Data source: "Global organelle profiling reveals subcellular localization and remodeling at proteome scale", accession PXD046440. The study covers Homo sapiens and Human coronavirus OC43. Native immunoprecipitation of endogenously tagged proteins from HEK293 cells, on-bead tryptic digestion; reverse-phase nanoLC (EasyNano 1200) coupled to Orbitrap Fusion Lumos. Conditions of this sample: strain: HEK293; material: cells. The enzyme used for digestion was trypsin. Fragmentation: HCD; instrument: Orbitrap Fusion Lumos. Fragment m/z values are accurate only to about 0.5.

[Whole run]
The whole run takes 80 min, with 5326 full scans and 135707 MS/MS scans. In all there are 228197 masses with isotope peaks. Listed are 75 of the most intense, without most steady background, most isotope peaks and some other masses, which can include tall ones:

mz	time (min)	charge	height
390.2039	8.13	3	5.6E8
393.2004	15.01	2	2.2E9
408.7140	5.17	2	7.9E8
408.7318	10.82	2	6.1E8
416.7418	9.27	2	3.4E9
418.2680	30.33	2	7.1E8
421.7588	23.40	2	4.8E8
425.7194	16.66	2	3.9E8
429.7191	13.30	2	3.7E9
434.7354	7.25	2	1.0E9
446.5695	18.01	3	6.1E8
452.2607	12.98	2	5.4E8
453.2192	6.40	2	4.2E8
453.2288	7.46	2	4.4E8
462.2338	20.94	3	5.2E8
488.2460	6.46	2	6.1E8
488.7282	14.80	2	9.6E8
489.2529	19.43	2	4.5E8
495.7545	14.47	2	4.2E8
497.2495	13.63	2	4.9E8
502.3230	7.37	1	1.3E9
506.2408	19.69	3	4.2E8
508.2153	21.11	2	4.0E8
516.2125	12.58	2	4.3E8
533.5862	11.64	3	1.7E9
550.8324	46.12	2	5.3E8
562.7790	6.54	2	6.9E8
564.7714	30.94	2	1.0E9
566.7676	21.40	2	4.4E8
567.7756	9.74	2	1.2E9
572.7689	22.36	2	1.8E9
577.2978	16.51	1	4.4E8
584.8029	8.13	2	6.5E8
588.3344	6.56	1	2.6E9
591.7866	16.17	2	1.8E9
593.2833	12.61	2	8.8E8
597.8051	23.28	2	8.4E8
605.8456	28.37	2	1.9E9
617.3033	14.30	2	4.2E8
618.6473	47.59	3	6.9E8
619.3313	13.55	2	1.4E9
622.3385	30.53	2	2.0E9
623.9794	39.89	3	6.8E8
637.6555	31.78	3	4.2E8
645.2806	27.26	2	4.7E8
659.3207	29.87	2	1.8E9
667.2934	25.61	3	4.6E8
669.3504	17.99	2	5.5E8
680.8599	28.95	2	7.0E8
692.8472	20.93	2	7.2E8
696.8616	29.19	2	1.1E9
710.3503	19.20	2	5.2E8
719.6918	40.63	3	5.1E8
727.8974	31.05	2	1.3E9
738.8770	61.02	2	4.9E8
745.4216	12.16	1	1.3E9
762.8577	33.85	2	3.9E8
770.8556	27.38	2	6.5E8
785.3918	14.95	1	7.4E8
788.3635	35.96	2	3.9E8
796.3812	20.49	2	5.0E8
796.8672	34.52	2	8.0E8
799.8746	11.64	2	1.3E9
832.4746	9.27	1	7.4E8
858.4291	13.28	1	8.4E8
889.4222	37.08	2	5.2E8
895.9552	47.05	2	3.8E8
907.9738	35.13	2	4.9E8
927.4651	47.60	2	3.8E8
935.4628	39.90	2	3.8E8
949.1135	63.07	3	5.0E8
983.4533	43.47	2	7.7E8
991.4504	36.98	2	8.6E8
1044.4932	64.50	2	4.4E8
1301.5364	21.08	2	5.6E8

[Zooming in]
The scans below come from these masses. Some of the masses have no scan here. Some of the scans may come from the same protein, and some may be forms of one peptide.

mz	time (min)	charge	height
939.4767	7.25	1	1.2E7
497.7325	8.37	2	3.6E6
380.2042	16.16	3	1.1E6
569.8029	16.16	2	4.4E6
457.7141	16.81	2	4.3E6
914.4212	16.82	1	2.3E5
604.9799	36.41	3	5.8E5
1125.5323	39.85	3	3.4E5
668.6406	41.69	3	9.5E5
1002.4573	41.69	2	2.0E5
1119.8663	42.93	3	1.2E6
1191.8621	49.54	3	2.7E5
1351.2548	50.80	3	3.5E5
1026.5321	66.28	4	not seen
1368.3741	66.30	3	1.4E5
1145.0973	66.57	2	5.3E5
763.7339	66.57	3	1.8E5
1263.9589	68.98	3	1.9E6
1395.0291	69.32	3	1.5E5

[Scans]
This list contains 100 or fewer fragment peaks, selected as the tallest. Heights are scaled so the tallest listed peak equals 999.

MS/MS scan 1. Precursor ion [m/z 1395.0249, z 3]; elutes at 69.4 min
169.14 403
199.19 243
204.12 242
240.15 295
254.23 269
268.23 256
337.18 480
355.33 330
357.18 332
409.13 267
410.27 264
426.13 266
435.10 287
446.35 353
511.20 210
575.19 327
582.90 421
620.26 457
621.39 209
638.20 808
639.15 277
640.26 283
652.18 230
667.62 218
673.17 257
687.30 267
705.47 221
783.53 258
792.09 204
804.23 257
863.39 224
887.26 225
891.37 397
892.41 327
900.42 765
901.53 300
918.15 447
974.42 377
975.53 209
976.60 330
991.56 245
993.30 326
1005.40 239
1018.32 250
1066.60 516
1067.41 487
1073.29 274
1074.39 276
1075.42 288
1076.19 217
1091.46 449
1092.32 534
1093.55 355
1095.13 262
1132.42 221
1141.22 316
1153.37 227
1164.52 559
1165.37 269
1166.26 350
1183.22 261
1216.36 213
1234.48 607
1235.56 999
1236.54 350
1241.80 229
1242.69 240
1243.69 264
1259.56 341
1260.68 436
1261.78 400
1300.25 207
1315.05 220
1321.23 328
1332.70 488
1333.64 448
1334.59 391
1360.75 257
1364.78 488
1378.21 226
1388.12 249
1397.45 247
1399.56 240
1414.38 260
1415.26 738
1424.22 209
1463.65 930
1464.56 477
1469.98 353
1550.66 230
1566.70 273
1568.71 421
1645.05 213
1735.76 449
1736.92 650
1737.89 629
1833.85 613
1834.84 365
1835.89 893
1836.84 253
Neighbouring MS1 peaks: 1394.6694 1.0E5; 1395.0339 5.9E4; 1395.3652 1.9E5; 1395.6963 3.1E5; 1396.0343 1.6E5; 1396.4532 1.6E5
Ions assigned: 446.35 -> y4; 575.19 -> y5; 582.90 -> y10(2+); 687.30 -> y6-NH3; 887.26 -> b9-H2O; 900.42 -> y8; 901.53 -> y8 13C; 1018.32 -> b10 or y20-H3PO4(2+); 1066.60 -> y10-H3PO4 or b21-H2O(2+); 1075.42 -> b21(2+); 1164.52 -> y10; 1165.37 -> y10 13C; 1235.56 -> y11; 1236.54 -> y11 13C; 1242.69 -> b12-NH3; 1259.56 -> b12 or b25(2+); 1300.25 -> b26-H2O(2+); 1332.70 -> y12; 1333.64 -> y12 13C; 1414.38 -> y27(2+); 1566.70 -> y14; 1735.76 -> y17-H3PO4; 1736.92 -> y16; 1737.89 -> y16 13C; 1833.85 -> y17; 1834.84 -> y17 13C
ID: LTLSSAC(cam)DGLLQPPVDTQPGVTVPAVSFPAPS(ph)PVEESALR, probability 90%
Source protein: WD repeat-containing protein 62 (WDR62, O43379)

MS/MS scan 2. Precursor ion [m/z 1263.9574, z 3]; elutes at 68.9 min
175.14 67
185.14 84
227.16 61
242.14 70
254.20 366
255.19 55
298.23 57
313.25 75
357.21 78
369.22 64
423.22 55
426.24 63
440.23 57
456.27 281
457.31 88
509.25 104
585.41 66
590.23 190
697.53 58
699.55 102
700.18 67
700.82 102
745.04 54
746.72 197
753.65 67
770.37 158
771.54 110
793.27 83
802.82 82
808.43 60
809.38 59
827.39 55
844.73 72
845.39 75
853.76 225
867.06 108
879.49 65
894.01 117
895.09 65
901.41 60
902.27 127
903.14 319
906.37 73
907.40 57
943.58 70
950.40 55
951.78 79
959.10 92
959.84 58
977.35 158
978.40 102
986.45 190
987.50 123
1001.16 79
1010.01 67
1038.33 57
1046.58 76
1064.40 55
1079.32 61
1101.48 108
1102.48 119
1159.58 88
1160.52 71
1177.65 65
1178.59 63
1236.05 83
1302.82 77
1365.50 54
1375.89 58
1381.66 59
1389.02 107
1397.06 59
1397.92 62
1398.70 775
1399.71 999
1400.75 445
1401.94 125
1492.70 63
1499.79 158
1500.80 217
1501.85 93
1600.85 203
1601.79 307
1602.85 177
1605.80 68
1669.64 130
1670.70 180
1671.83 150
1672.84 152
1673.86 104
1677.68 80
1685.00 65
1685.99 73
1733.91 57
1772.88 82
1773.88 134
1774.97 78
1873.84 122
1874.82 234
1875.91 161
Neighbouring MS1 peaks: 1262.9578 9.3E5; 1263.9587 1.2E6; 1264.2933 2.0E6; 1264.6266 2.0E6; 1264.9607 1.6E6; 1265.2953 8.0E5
Ions assigned: 175.14 -> y1; 254.20 -> b2; 313.25 -> a3; 357.21 -> y6(2+); 440.23 -> b9-H3PO4(2+); 456.27 -> y4; 457.31 -> y4 13C; 509.25 -> b5-H3PO4; 585.41 -> y5; 590.23 -> b5-NH3; 697.53 -> b14-H3PO4(2+); 770.37 -> y7; 793.27 -> b7; 802.82 -> b15(2+); 808.43 -> b8-H3PO4; 853.76 -> b17-H3PO4(2+); 867.06 -> b16(2+); 879.49 -> b9-H3PO4; 906.37 -> b8; 959.10 -> b18(2+); 977.35 -> b9; 978.40 -> b9 13C; 986.45 -> y9; 987.50 -> y9 13C; 1046.58 -> b21-H3PO4(2+); 1064.40 -> b10; 1101.48 -> y10; 1159.58 -> b11-H2O; 1177.65 -> b11; 1236.05 -> b24-H2O(2+); 1381.66 -> y13-NH3; 1398.70 -> y13; 1499.79 -> y14; 1600.85 -> y15; 1671.83 -> y16; 1672.84 -> y16 13C; 1772.88 -> y17; 1873.84 -> y18
ID: RPSS(ph)VGELASLGQELQAITTATTPSLDSEGQEPALR, probability 55%; else RPS(ph)SVGELASLGQELQAITTATTPSLDSEGQEPALR, probability 40%
The doubt is over which residue is modified.
Source protein: WD repeat-containing protein 62 (WDR62, O43379)

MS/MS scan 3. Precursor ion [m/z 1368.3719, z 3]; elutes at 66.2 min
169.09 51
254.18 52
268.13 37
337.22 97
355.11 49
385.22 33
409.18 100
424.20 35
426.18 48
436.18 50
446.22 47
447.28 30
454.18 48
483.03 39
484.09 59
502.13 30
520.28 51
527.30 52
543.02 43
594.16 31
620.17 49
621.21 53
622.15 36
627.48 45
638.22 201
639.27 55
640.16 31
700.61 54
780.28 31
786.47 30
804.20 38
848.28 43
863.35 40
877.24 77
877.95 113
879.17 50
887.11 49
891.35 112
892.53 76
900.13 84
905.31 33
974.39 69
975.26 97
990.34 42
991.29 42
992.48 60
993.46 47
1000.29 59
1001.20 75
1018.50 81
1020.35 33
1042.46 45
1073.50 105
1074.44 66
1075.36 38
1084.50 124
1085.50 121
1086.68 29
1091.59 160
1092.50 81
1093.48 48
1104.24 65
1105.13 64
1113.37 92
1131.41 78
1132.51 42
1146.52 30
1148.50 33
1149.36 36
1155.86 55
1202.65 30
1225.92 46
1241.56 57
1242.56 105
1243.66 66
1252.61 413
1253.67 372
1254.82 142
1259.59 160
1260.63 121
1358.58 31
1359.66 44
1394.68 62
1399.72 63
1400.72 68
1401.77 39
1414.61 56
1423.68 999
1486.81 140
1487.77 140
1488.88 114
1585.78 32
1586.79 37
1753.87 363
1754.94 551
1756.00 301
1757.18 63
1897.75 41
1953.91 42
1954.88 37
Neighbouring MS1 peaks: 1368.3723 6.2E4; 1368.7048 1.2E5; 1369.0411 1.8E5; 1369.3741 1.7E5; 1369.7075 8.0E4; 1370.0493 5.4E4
Relative to scan 1, this peptide measures about 79.96 Da lighter. The peaks in common include scan 1's y4. Moved by the same mass: scan 1's y10 to 1084.50, y12 to 1252.61, y17 to 1753.87.
Ions assigned: 446.22 -> y4; 502.13 -> b5; 848.28 -> b8; 877.95 -> y17(2+); 905.31 -> b9; 1018.50 -> b10; 1084.50 -> y10; 1104.24 -> y22(2+); 1131.41 -> b11; 1132.51 -> b11 13C; 1241.56 -> b12-H2O; 1242.56 -> b12-NH3; 1243.66 -> b12-NH3 13C; 1252.61 -> y12; 1253.67 -> y12 13C; 1259.59 -> b12; 1260.63 -> b12 13C; 1399.72 -> y13; 1400.72 -> y13 13C; 1486.81 -> y14 or y29(2+); 1585.78 -> y15; 1586.79 -> y15 13C; 1753.87 -> y17; 1953.91 -> y19; 1954.88 -> y19 13C
ID: LTLSSAC(cam)DGLLQPPVDTQPGVTVPAVSFPAPSPVEESALR, probability 90%
Source protein: WD repeat-containing protein 62 (WDR62, O43379)

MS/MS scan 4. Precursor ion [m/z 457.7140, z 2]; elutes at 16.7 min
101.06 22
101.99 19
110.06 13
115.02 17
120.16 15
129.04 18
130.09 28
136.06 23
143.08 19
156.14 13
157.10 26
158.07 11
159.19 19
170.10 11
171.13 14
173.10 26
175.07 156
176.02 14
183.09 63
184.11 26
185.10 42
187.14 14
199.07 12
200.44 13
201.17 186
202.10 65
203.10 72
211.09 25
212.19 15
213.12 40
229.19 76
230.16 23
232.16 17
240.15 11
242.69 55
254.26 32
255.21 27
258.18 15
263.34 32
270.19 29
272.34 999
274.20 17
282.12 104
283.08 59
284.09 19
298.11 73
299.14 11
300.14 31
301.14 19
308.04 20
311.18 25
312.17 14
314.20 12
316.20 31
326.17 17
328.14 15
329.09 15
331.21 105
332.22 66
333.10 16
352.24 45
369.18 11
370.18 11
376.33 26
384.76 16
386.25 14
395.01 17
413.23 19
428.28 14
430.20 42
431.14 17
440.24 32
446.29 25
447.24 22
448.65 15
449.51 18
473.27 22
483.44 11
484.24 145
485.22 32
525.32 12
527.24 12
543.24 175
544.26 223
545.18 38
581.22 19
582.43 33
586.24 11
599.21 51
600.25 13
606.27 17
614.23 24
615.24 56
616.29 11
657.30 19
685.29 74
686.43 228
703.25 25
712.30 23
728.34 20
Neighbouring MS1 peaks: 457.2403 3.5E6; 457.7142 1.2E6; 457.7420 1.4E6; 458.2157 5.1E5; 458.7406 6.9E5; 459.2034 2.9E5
Ions assigned: 157.10 -> y1-H2O; 175.07 -> y1 or a2; 185.10 -> b2-H2O; 203.10 -> b2; 272.34 -> y2; 298.11 -> b3-H2O; 300.14 -> y5(2+); 316.20 -> b3; 484.24 -> y4; 485.22 -> y4 13C; 599.21 -> y5; 600.25 -> y5 13C; 615.24 -> a6
ID: DSLDPDPR, probability 98%
Source protein: WD repeat-containing protein 62 (WDR62, O43379)

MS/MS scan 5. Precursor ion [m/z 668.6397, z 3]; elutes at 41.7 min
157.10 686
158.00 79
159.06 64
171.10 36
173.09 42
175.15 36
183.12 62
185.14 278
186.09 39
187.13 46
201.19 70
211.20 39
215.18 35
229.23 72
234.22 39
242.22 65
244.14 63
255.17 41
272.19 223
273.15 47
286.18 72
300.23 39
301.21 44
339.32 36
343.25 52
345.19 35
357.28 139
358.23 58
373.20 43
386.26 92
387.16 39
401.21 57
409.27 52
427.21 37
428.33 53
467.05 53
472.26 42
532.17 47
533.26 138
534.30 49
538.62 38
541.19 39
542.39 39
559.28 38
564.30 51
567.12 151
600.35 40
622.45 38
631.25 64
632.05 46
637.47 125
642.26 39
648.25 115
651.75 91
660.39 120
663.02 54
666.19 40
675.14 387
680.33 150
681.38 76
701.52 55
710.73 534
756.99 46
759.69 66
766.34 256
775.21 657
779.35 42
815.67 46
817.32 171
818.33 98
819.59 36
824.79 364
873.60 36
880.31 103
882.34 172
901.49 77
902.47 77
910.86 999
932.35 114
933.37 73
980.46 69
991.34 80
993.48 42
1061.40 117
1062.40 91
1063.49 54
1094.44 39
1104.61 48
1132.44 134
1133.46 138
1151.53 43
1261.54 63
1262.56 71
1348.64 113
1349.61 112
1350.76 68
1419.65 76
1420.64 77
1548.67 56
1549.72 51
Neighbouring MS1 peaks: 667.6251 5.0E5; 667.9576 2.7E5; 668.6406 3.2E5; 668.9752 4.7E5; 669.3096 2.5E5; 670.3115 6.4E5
Ions assigned: 157.10 -> a2 or y1-H2O; 175.15 -> y1; 185.14 -> b2; 242.22 -> b3; 255.17 -> y2-NH3; 272.19 -> y2; 357.28 -> b4; 386.26 -> y3; 472.26 -> b10(2+); 533.26 -> y4; 534.30 -> y4 13C; 567.12 -> y9(2+) or b6-H2O; 631.25 -> y10(2+); 675.14 -> y11(2+); 680.33 -> y5; 681.38 -> y5 13C; 710.73 -> y12(2+); 775.21 -> y13(2+); 817.32 -> y6; 818.33 -> y6 13C; 824.79 -> y14(2+); 882.34 -> y15(2+); 910.86 -> y16(2+); 932.35 -> y7; 933.37 -> y7 13C; 1061.40 -> y8; 1062.40 -> y8 13C; 1132.44 -> y9; 1261.54 -> y10; 1348.64 -> y11; 1349.61 -> y11 13C; 1419.65 -> y12; 1420.64 -> y12 13C; 1548.67 -> y13; 1549.72 -> y13 13C
ID: ALGDVEASEAEDHFFNPR, probability 99%
Source protein: WD repeat-containing protein 62 (WDR62, O43379)

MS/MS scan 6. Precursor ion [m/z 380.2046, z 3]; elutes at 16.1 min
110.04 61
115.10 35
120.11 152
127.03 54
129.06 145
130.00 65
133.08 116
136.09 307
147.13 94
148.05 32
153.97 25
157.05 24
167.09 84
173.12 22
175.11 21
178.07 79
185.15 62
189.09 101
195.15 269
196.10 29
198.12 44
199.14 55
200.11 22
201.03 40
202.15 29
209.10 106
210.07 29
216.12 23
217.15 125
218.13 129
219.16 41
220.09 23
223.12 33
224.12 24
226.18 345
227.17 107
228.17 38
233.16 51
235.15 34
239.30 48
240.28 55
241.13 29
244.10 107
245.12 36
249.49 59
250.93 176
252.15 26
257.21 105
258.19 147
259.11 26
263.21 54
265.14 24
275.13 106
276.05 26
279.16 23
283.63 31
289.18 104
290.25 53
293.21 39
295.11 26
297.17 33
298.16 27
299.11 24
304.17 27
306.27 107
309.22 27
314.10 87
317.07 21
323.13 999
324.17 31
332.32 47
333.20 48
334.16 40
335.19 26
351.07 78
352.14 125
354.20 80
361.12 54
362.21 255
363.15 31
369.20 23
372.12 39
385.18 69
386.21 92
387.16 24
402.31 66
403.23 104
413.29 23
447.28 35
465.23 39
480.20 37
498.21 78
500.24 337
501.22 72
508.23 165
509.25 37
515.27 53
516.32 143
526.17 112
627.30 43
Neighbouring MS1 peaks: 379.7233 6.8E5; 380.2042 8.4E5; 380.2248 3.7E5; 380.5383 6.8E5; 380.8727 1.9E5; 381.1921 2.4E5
Ions assigned: 110.04 -> immonium H; 120.11 -> immonium F; 129.06 -> y1-H2O; 147.13 -> y1; 167.09 -> a2; 195.15 -> b2; 275.13 -> y2; 386.21 -> y3-NH3; 387.16 -> y3-NH3 13C; 403.23 -> y3; 500.24 -> y4; 501.22 -> y4 13C; 508.23 -> b5-H2O; 509.25 -> b5-H2O 13C; 526.17 -> b5
ID: GHPSFLPQQK, probability 98%
Source protein: WD repeat-containing protein 62 (WDR62, O43379)

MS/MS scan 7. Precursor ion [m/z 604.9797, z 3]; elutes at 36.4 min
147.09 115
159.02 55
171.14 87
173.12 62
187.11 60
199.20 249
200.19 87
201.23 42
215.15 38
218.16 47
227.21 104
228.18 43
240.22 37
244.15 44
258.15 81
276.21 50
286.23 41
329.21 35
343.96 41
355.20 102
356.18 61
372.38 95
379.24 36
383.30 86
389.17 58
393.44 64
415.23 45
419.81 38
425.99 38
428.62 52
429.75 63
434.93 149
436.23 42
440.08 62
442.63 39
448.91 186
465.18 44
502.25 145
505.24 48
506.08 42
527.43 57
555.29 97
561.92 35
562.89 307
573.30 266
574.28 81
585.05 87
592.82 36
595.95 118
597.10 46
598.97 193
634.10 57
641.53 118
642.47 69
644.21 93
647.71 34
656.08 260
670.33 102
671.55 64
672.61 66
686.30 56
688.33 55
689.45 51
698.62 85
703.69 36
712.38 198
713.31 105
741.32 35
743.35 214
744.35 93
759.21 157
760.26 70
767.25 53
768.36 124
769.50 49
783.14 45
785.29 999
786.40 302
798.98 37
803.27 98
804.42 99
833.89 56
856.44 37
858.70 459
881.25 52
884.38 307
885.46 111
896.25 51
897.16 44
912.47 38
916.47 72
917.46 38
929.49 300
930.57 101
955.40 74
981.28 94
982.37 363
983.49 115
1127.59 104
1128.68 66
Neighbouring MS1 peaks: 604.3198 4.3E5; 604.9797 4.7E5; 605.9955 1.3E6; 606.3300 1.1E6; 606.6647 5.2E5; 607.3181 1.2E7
Ions assigned: 147.09 -> y1; 218.16 -> y2; 355.20 -> y3; 372.38 -> y7(2+); 383.30 -> b3; 429.75 -> y8(2+); 465.18 -> y9(2+); 502.25 -> y4; 555.29 -> b5 or y5-H2O; 573.30 -> y5; 574.28 -> y5 13C; 598.97 -> prec-H2O(3+); 670.33 -> b6; 686.30 -> y6; 743.35 -> y7; 744.35 -> y7 13C; 768.36 -> b7-NH3; 769.50 -> b7-NH3 13C; 785.29 -> b7; 786.40 -> b7 13C; 833.89 -> b16(2+); 884.38 -> b8; 885.46 -> b8 13C; 929.49 -> y9; 930.57 -> y9 13C; 955.40 -> b9; 1127.59 -> b11; 1128.68 -> b11 13C
ID: RLLGDDDVADGLAFHAK, probability 99%
Source protein: WD repeat-containing protein 62 (WDR62, O43379)

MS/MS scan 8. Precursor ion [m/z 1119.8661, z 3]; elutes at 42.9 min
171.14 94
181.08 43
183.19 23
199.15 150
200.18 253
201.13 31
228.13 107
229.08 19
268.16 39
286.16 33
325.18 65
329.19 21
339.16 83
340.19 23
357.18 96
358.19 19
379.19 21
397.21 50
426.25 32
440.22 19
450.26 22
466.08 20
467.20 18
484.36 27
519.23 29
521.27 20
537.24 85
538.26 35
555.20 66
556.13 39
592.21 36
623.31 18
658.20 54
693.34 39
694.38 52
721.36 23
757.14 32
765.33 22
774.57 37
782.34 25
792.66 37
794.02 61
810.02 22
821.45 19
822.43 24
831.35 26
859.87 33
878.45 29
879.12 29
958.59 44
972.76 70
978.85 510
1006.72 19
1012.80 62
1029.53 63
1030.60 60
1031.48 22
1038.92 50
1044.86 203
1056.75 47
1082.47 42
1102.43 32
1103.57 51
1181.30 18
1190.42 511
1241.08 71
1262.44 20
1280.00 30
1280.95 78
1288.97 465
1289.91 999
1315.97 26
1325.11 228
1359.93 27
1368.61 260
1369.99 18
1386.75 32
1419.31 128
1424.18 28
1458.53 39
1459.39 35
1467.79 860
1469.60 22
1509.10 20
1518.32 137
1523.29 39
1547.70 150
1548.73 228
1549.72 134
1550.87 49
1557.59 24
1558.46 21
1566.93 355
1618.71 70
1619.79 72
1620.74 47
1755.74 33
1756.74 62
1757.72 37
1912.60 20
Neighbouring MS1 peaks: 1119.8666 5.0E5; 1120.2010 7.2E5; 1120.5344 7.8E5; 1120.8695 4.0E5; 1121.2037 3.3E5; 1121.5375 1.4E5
Ions assigned: 200.18 -> a2; 228.13 -> b2; 325.18 -> b3; 426.25 -> b4; 521.27 -> y5; 592.21 -> y6; 693.34 -> b7-H2O; 694.38 -> b7-NH3; 721.36 -> y7; 782.34 -> b8; 810.02 -> y15(2+); 878.45 -> y16(2+); 1102.43 -> y10; 1262.44 -> y11; 1288.97 -> y25(2+); 1419.31 -> b28(2+); 1547.70 -> y14; 1548.73 -> b31(2+); 1618.71 -> y15; 1619.79 -> y15 13C; 1755.74 -> y16
ID: NLPTPTSAPTPGLAQGVHAPSTC(cam)SYMEATASSR, probability 90%
Source protein: WD repeat-containing protein 62 (WDR62, O43379)

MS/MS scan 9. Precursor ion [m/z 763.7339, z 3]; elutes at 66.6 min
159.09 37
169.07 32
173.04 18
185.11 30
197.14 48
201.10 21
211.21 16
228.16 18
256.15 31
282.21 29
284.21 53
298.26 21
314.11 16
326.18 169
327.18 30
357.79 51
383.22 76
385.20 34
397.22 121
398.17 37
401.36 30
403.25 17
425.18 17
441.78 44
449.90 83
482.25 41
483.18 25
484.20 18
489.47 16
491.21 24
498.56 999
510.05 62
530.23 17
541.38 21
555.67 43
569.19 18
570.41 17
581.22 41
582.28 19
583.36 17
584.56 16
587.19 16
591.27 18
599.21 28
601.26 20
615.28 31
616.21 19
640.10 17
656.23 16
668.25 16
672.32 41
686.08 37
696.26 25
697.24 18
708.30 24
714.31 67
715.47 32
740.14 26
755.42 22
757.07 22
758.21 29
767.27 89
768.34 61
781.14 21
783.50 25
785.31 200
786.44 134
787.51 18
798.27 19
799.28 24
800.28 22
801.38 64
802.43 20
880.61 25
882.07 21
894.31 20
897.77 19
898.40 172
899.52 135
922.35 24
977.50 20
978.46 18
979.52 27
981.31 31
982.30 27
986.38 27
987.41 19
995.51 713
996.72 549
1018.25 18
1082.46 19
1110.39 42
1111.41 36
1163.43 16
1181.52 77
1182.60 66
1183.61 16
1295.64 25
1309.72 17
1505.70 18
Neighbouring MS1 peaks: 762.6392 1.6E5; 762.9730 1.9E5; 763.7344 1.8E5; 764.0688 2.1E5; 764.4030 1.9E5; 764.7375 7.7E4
Ions assigned: 256.15 -> b2-H2O; 357.79 -> y6(2+); 401.36 -> y7(2+); 449.90 -> y8(2+); 482.25 -> b4-H2O; 498.56 -> y9(2+); 599.21 -> y5-H2O; 714.31 -> y6; 715.47 -> y6 13C; 767.27 -> b6-H2O; 785.31 -> b6; 801.38 -> y7; 898.40 -> y8; 981.31 -> b8; 995.51 -> y9; 1110.39 -> b9; 1111.41 -> b9 13C; 1181.52 -> b10; 1182.60 -> b10 13C
ID: WSEPWVPVEALPPSPLELSR, probability 99%
Source protein: WD repeat-containing protein 62 (WDR62, O43379)

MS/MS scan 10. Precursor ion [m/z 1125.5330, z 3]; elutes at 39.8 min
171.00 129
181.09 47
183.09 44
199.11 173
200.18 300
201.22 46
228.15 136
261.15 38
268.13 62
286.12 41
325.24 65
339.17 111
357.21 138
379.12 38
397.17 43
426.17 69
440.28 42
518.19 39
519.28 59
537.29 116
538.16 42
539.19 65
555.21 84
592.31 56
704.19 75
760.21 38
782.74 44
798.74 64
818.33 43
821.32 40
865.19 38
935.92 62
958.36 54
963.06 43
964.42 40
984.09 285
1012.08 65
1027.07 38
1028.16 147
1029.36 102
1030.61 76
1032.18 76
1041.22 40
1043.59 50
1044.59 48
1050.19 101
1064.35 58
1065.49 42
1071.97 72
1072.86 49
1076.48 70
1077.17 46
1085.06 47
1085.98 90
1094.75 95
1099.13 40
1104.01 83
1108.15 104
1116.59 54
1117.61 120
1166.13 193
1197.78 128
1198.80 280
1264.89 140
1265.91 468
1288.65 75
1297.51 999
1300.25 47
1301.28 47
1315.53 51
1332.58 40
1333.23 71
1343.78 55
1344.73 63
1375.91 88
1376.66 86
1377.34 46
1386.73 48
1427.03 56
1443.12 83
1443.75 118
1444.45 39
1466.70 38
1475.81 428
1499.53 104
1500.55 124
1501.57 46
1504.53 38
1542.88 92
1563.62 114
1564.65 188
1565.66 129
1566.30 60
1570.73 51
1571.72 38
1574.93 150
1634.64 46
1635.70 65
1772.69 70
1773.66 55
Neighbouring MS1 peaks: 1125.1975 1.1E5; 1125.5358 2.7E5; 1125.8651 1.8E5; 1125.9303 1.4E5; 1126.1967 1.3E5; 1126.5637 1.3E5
Ions assigned: 200.18 -> a2; 228.15 -> b2; 261.15 -> y5(2+); 325.24 -> b3; 426.17 -> b4; 592.31 -> y6; 935.92 -> y17(2+); 964.42 -> y18(2+); 1116.59 -> b12-H2O; 1117.61 -> b12-NH3; 1197.78 -> y23(2+); 1375.91 -> y27(2+); 1466.70 -> y13; 1475.81 -> a16; 1563.62 -> y14; 1564.65 -> y31-H2O(2+); 1634.64 -> y15
ID: NLPTPTSAPTPGLAQGVHAPSTC(cam)SYM(ox)EATASSR selected as M+1, probability 95%
Source protein: WD repeat-containing protein 62 (WDR62, O43379)

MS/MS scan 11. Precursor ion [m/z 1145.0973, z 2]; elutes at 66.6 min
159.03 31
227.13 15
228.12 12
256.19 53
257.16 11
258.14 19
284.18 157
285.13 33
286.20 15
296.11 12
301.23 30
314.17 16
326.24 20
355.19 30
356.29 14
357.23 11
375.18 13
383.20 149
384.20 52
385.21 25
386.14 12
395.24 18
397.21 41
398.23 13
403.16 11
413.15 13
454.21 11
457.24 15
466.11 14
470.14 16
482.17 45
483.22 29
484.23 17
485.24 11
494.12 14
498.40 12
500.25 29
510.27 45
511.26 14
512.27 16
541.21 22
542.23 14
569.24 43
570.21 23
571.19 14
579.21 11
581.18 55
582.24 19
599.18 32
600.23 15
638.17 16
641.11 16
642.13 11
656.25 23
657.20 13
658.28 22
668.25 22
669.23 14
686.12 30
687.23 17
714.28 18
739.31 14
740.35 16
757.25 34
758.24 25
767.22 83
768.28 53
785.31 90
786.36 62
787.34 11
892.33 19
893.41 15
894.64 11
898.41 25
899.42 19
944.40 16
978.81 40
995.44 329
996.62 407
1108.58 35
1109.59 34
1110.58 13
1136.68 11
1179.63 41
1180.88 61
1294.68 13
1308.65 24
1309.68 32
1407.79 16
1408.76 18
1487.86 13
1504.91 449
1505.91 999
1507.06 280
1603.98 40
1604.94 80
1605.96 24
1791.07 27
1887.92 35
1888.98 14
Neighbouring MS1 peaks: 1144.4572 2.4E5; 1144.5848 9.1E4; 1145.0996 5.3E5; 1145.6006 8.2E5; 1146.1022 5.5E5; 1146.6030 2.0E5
Same neutral mass as scan 9, in a different charge state and at about the same time. The peaks in common include that scan's b6, y8 and y9.
Ions assigned: 256.19 -> b2-H2O; 482.17 -> b4-H2O; 500.25 -> b4; 658.28 -> a5; 668.25 -> b5-H2O; 686.12 -> b5; 687.23 -> b5 13C; 757.25 -> a6; 767.22 -> b6-H2O; 785.31 -> b6; 898.41 -> y8; 995.44 -> y9; 1108.58 -> y10; 1179.63 -> y11; 1308.65 -> y12; 1504.91 -> y14; 1603.98 -> y15
ID: WSEPWVPVEALPPSPLELSR, probability 99%
Source protein: WD repeat-containing protein 62 (WDR62, O43379)

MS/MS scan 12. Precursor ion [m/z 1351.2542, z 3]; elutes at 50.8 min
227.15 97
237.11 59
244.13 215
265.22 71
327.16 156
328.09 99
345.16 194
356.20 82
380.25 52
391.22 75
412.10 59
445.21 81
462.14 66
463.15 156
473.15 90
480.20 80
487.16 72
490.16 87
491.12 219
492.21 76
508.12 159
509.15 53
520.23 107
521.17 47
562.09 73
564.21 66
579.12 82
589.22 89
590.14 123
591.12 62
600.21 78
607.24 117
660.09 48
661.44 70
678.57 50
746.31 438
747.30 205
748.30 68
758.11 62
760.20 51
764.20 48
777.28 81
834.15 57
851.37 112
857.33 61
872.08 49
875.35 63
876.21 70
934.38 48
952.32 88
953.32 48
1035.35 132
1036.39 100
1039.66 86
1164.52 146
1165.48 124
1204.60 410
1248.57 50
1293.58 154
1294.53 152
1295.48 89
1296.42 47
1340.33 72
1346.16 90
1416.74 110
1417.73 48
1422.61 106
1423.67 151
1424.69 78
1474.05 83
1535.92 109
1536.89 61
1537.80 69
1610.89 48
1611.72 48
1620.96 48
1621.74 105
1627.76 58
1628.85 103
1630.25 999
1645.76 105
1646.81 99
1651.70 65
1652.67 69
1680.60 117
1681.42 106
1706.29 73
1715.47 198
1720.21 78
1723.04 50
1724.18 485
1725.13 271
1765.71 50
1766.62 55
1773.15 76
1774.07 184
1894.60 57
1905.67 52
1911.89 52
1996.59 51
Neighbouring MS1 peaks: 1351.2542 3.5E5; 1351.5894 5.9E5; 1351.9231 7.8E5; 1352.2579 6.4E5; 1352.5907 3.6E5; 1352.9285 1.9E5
Ions assigned: 227.15 -> b2-NH3; 244.13 -> b2; 327.16 -> b3-H2O; 345.16 -> b3; 391.22 -> y3; 480.20 -> a4; 490.16 -> b4-H2O; 491.12 -> b4-NH3; 492.21 -> b4-NH3 13C; 508.12 -> b4; 509.15 -> b4 13C; 520.23 -> y4; 521.17 -> y4 13C; 589.22 -> b5-H2O; 590.14 -> b5-NH3; 591.12 -> b5-NH3 13C; 607.24 -> b5; 746.31 -> y6; 747.30 -> y6 13C; 777.28 -> b7-H2O; 857.33 -> y7-H2O; 872.08 -> b16(2+); 1035.35 -> y8; 1036.39 -> y8 13C; 1164.52 -> y9; 1165.48 -> y9 13C; 1293.58 -> y10; 1294.53 -> y10 13C; 1422.61 -> y11; 1627.76 -> b15-H2O; 1645.76 -> b15; 1646.81 -> b15 13C; 1765.71 -> y14; 1766.62 -> y14 13C; 1911.89 -> b18-NH3
ID: QDTYVSTPSEIHSLSPGEQTEDDLEEEC(cam)EPEEMLK, probability 99%
Source protein: WD repeat-containing protein 62 (WDR62, O43379)

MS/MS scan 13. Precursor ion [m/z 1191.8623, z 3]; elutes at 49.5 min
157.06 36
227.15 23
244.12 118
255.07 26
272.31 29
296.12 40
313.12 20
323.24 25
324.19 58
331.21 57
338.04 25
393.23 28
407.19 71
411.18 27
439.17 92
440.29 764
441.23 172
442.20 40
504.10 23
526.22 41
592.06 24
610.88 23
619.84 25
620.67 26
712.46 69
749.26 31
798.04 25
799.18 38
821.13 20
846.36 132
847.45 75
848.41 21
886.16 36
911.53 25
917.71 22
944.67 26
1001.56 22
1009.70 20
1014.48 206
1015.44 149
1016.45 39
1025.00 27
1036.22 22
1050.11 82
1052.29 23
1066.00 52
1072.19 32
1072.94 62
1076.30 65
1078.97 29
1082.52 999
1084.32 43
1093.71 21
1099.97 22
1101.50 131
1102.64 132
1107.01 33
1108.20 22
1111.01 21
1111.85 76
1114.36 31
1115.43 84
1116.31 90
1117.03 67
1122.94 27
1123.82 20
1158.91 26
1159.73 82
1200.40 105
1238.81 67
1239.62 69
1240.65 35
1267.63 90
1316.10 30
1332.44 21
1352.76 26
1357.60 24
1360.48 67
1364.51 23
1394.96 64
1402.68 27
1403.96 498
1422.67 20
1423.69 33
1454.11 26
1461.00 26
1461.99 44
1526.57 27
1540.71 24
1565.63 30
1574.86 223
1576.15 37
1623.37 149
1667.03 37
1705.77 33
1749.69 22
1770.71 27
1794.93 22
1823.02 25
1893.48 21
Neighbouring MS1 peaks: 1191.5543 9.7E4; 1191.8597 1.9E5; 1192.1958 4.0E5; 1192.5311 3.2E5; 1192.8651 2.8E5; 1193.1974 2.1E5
Ions assigned: 227.15 -> b2-NH3; 244.12 -> b2; 272.31 -> y2; 313.12 -> b3-H2O; 331.21 -> b3; 411.18 -> b4-NH3; 440.29 -> y4; 441.23 -> y4 13C; 846.36 -> y8; 847.45 -> y8 13C; 944.67 -> y18(2+); 1014.48 -> y10; 1015.44 -> y10 13C; 1101.50 -> y11; 1122.94 -> y21(2+); 1159.73 -> b22-H2O(2+); 1238.81 -> y12; 1364.51 -> b26(2+); 1403.96 -> b27-H2O(2+); 1422.67 -> y14
ID: DQSPPEDSGESEADLEC(cam)SFAAIHSPAPPPDPAPR, probability 99%
Source protein: WD repeat-containing protein 62 (WDR62, O43379)

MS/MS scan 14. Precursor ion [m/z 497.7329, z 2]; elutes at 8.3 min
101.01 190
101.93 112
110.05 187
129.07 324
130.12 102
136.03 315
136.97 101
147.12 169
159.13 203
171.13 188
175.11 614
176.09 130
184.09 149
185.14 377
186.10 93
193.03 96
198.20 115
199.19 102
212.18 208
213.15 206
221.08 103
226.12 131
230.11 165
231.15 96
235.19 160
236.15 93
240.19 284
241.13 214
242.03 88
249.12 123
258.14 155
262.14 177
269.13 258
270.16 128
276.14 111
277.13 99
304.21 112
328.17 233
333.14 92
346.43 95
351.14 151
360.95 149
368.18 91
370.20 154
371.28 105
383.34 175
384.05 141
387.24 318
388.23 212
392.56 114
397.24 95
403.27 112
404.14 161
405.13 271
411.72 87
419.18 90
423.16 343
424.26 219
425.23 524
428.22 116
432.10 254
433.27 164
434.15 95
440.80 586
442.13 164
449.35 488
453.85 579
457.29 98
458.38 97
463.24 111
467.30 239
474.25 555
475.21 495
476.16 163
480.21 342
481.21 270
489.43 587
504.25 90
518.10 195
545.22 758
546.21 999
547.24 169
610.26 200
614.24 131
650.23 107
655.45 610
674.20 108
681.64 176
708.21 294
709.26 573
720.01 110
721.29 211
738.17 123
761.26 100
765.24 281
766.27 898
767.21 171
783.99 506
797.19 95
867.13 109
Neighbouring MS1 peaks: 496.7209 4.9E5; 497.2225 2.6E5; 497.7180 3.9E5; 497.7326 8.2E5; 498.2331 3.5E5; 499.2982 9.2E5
Ions assigned: 101.01 -> a2; 129.07 -> b2; 136.03 -> immonium Y; 175.11 -> y1; 212.18 -> b3-H2O; 230.11 -> b3; 269.13 -> b4-H2O; 370.20 -> y3-NH3; 383.34 -> y7(2+); 387.24 -> y3; 474.25 -> y4; 545.22 -> y5
ID: AGTGYASPDR, probability 99%
Source protein: WD repeat-containing protein 62 (WDR62, O43379)

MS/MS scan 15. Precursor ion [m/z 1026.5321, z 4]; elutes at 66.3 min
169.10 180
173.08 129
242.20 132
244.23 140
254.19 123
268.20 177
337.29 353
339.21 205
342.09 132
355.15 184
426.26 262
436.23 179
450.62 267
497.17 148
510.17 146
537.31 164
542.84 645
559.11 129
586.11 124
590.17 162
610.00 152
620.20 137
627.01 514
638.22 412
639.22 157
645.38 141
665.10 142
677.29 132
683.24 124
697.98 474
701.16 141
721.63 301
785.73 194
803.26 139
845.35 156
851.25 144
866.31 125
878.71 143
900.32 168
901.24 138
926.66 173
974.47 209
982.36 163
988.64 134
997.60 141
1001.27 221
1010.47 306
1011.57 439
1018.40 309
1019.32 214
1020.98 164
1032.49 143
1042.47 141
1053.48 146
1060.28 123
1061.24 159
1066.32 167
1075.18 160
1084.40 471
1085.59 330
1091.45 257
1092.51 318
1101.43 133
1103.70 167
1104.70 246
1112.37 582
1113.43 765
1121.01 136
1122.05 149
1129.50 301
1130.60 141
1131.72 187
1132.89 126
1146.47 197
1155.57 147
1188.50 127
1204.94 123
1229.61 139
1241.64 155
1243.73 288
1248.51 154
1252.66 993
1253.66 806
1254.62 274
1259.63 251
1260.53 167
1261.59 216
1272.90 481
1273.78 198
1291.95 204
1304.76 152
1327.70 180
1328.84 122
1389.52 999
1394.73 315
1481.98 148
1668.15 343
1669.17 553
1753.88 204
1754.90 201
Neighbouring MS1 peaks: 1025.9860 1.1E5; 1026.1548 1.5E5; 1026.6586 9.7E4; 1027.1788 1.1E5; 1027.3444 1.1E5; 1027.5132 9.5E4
The same neutral mass as scan 3, at another charge and at about the same time. Shared peaks include that scan's b10, b11, y10, y12 and y17.
Ions assigned: 342.09 -> y3-NH3; 542.84 -> y10(2+); 627.01 -> y12(2+); 803.26 -> y7; 900.32 -> y8; 1018.40 -> b10; 1019.32 -> b10 13C; 1084.40 -> y10; 1085.59 -> y10 13C; 1113.43 -> b11-H2O; 1131.72 -> b11; 1132.89 -> b11 13C; 1155.57 -> y11; 1241.64 -> b12-H2O; 1252.66 -> y12; 1253.66 -> y12 13C; 1259.63 -> b12 or b25(2+); 1753.88 -> y17; 1754.90 -> y17 13C
ID: LTLSSAC(cam)DGLLQPPVDTQPGVTVPAVSFPAPSPVEESALR, probability 90%
Source protein: WD repeat-containing protein 62 (WDR62, O43379)

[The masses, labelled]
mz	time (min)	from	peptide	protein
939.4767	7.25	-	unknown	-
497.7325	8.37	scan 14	AGTGYASPDR	WDR62
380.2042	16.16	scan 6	GHPSFLPQQK	WDR62
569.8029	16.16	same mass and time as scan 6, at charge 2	GHPSFLPQQK	WDR62
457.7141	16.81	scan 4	DSLDPDPR	WDR62
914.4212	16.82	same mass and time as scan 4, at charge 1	DSLDPDPR	WDR62
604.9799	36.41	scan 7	RLLGDDDVADGLAFHAK	WDR62
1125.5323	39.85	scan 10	NLPTPTSAPTPGLAQGVHAPSTC(cam)SYM(ox)EATASSR selected as M+1	WDR62
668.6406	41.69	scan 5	ALGDVEASEAEDHFFNPR	WDR62
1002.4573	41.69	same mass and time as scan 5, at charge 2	ALGDVEASEAEDHFFNPR	WDR62
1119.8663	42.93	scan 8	NLPTPTSAPTPGLAQGVHAPSTC(cam)SYMEATASSR	WDR62
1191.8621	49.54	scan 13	DQSPPEDSGESEADLEC(cam)SFAAIHSPAPPPDPAPR	WDR62
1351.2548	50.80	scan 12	QDTYVSTPSEIHSLSPGEQTEDDLEEEC(cam)EPEEMLK	WDR62
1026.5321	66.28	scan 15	LTLSSAC(cam)DGLLQPPVDTQPGVTVPAVSFPAPSPVEESALR	WDR62
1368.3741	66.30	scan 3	LTLSSAC(cam)DGLLQPPVDTQPGVTVPAVSFPAPSPVEESALR	WDR62
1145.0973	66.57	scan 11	WSEPWVPVEALPPSPLELSR	WDR62
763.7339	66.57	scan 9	WSEPWVPVEALPPSPLELSR	WDR62
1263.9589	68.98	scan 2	RPSS(ph)VGELASLGQELQAITTATTPSLDSEGQEPALR (site uncertain)	WDR62
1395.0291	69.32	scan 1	LTLSSAC(cam)DGLLQPPVDTQPGVTVPAVSFPAPS(ph)PVEESALR	WDR62

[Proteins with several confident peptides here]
- Scans 1, 2, 3, 4, 5, 6, 7, 8, 9, 10, 11, 12, 13, 14 and 15: 11 peptides of WD repeat-containing protein 62 (WDR62, O43379). These scans cover residues 779-813, 818-825, 839-855, 923-932, 985-1018, 1074-1091, 1138-1147, 1188-1220, 1246-1281, 1294-1333 and 1392-1411 of its 1518 residues.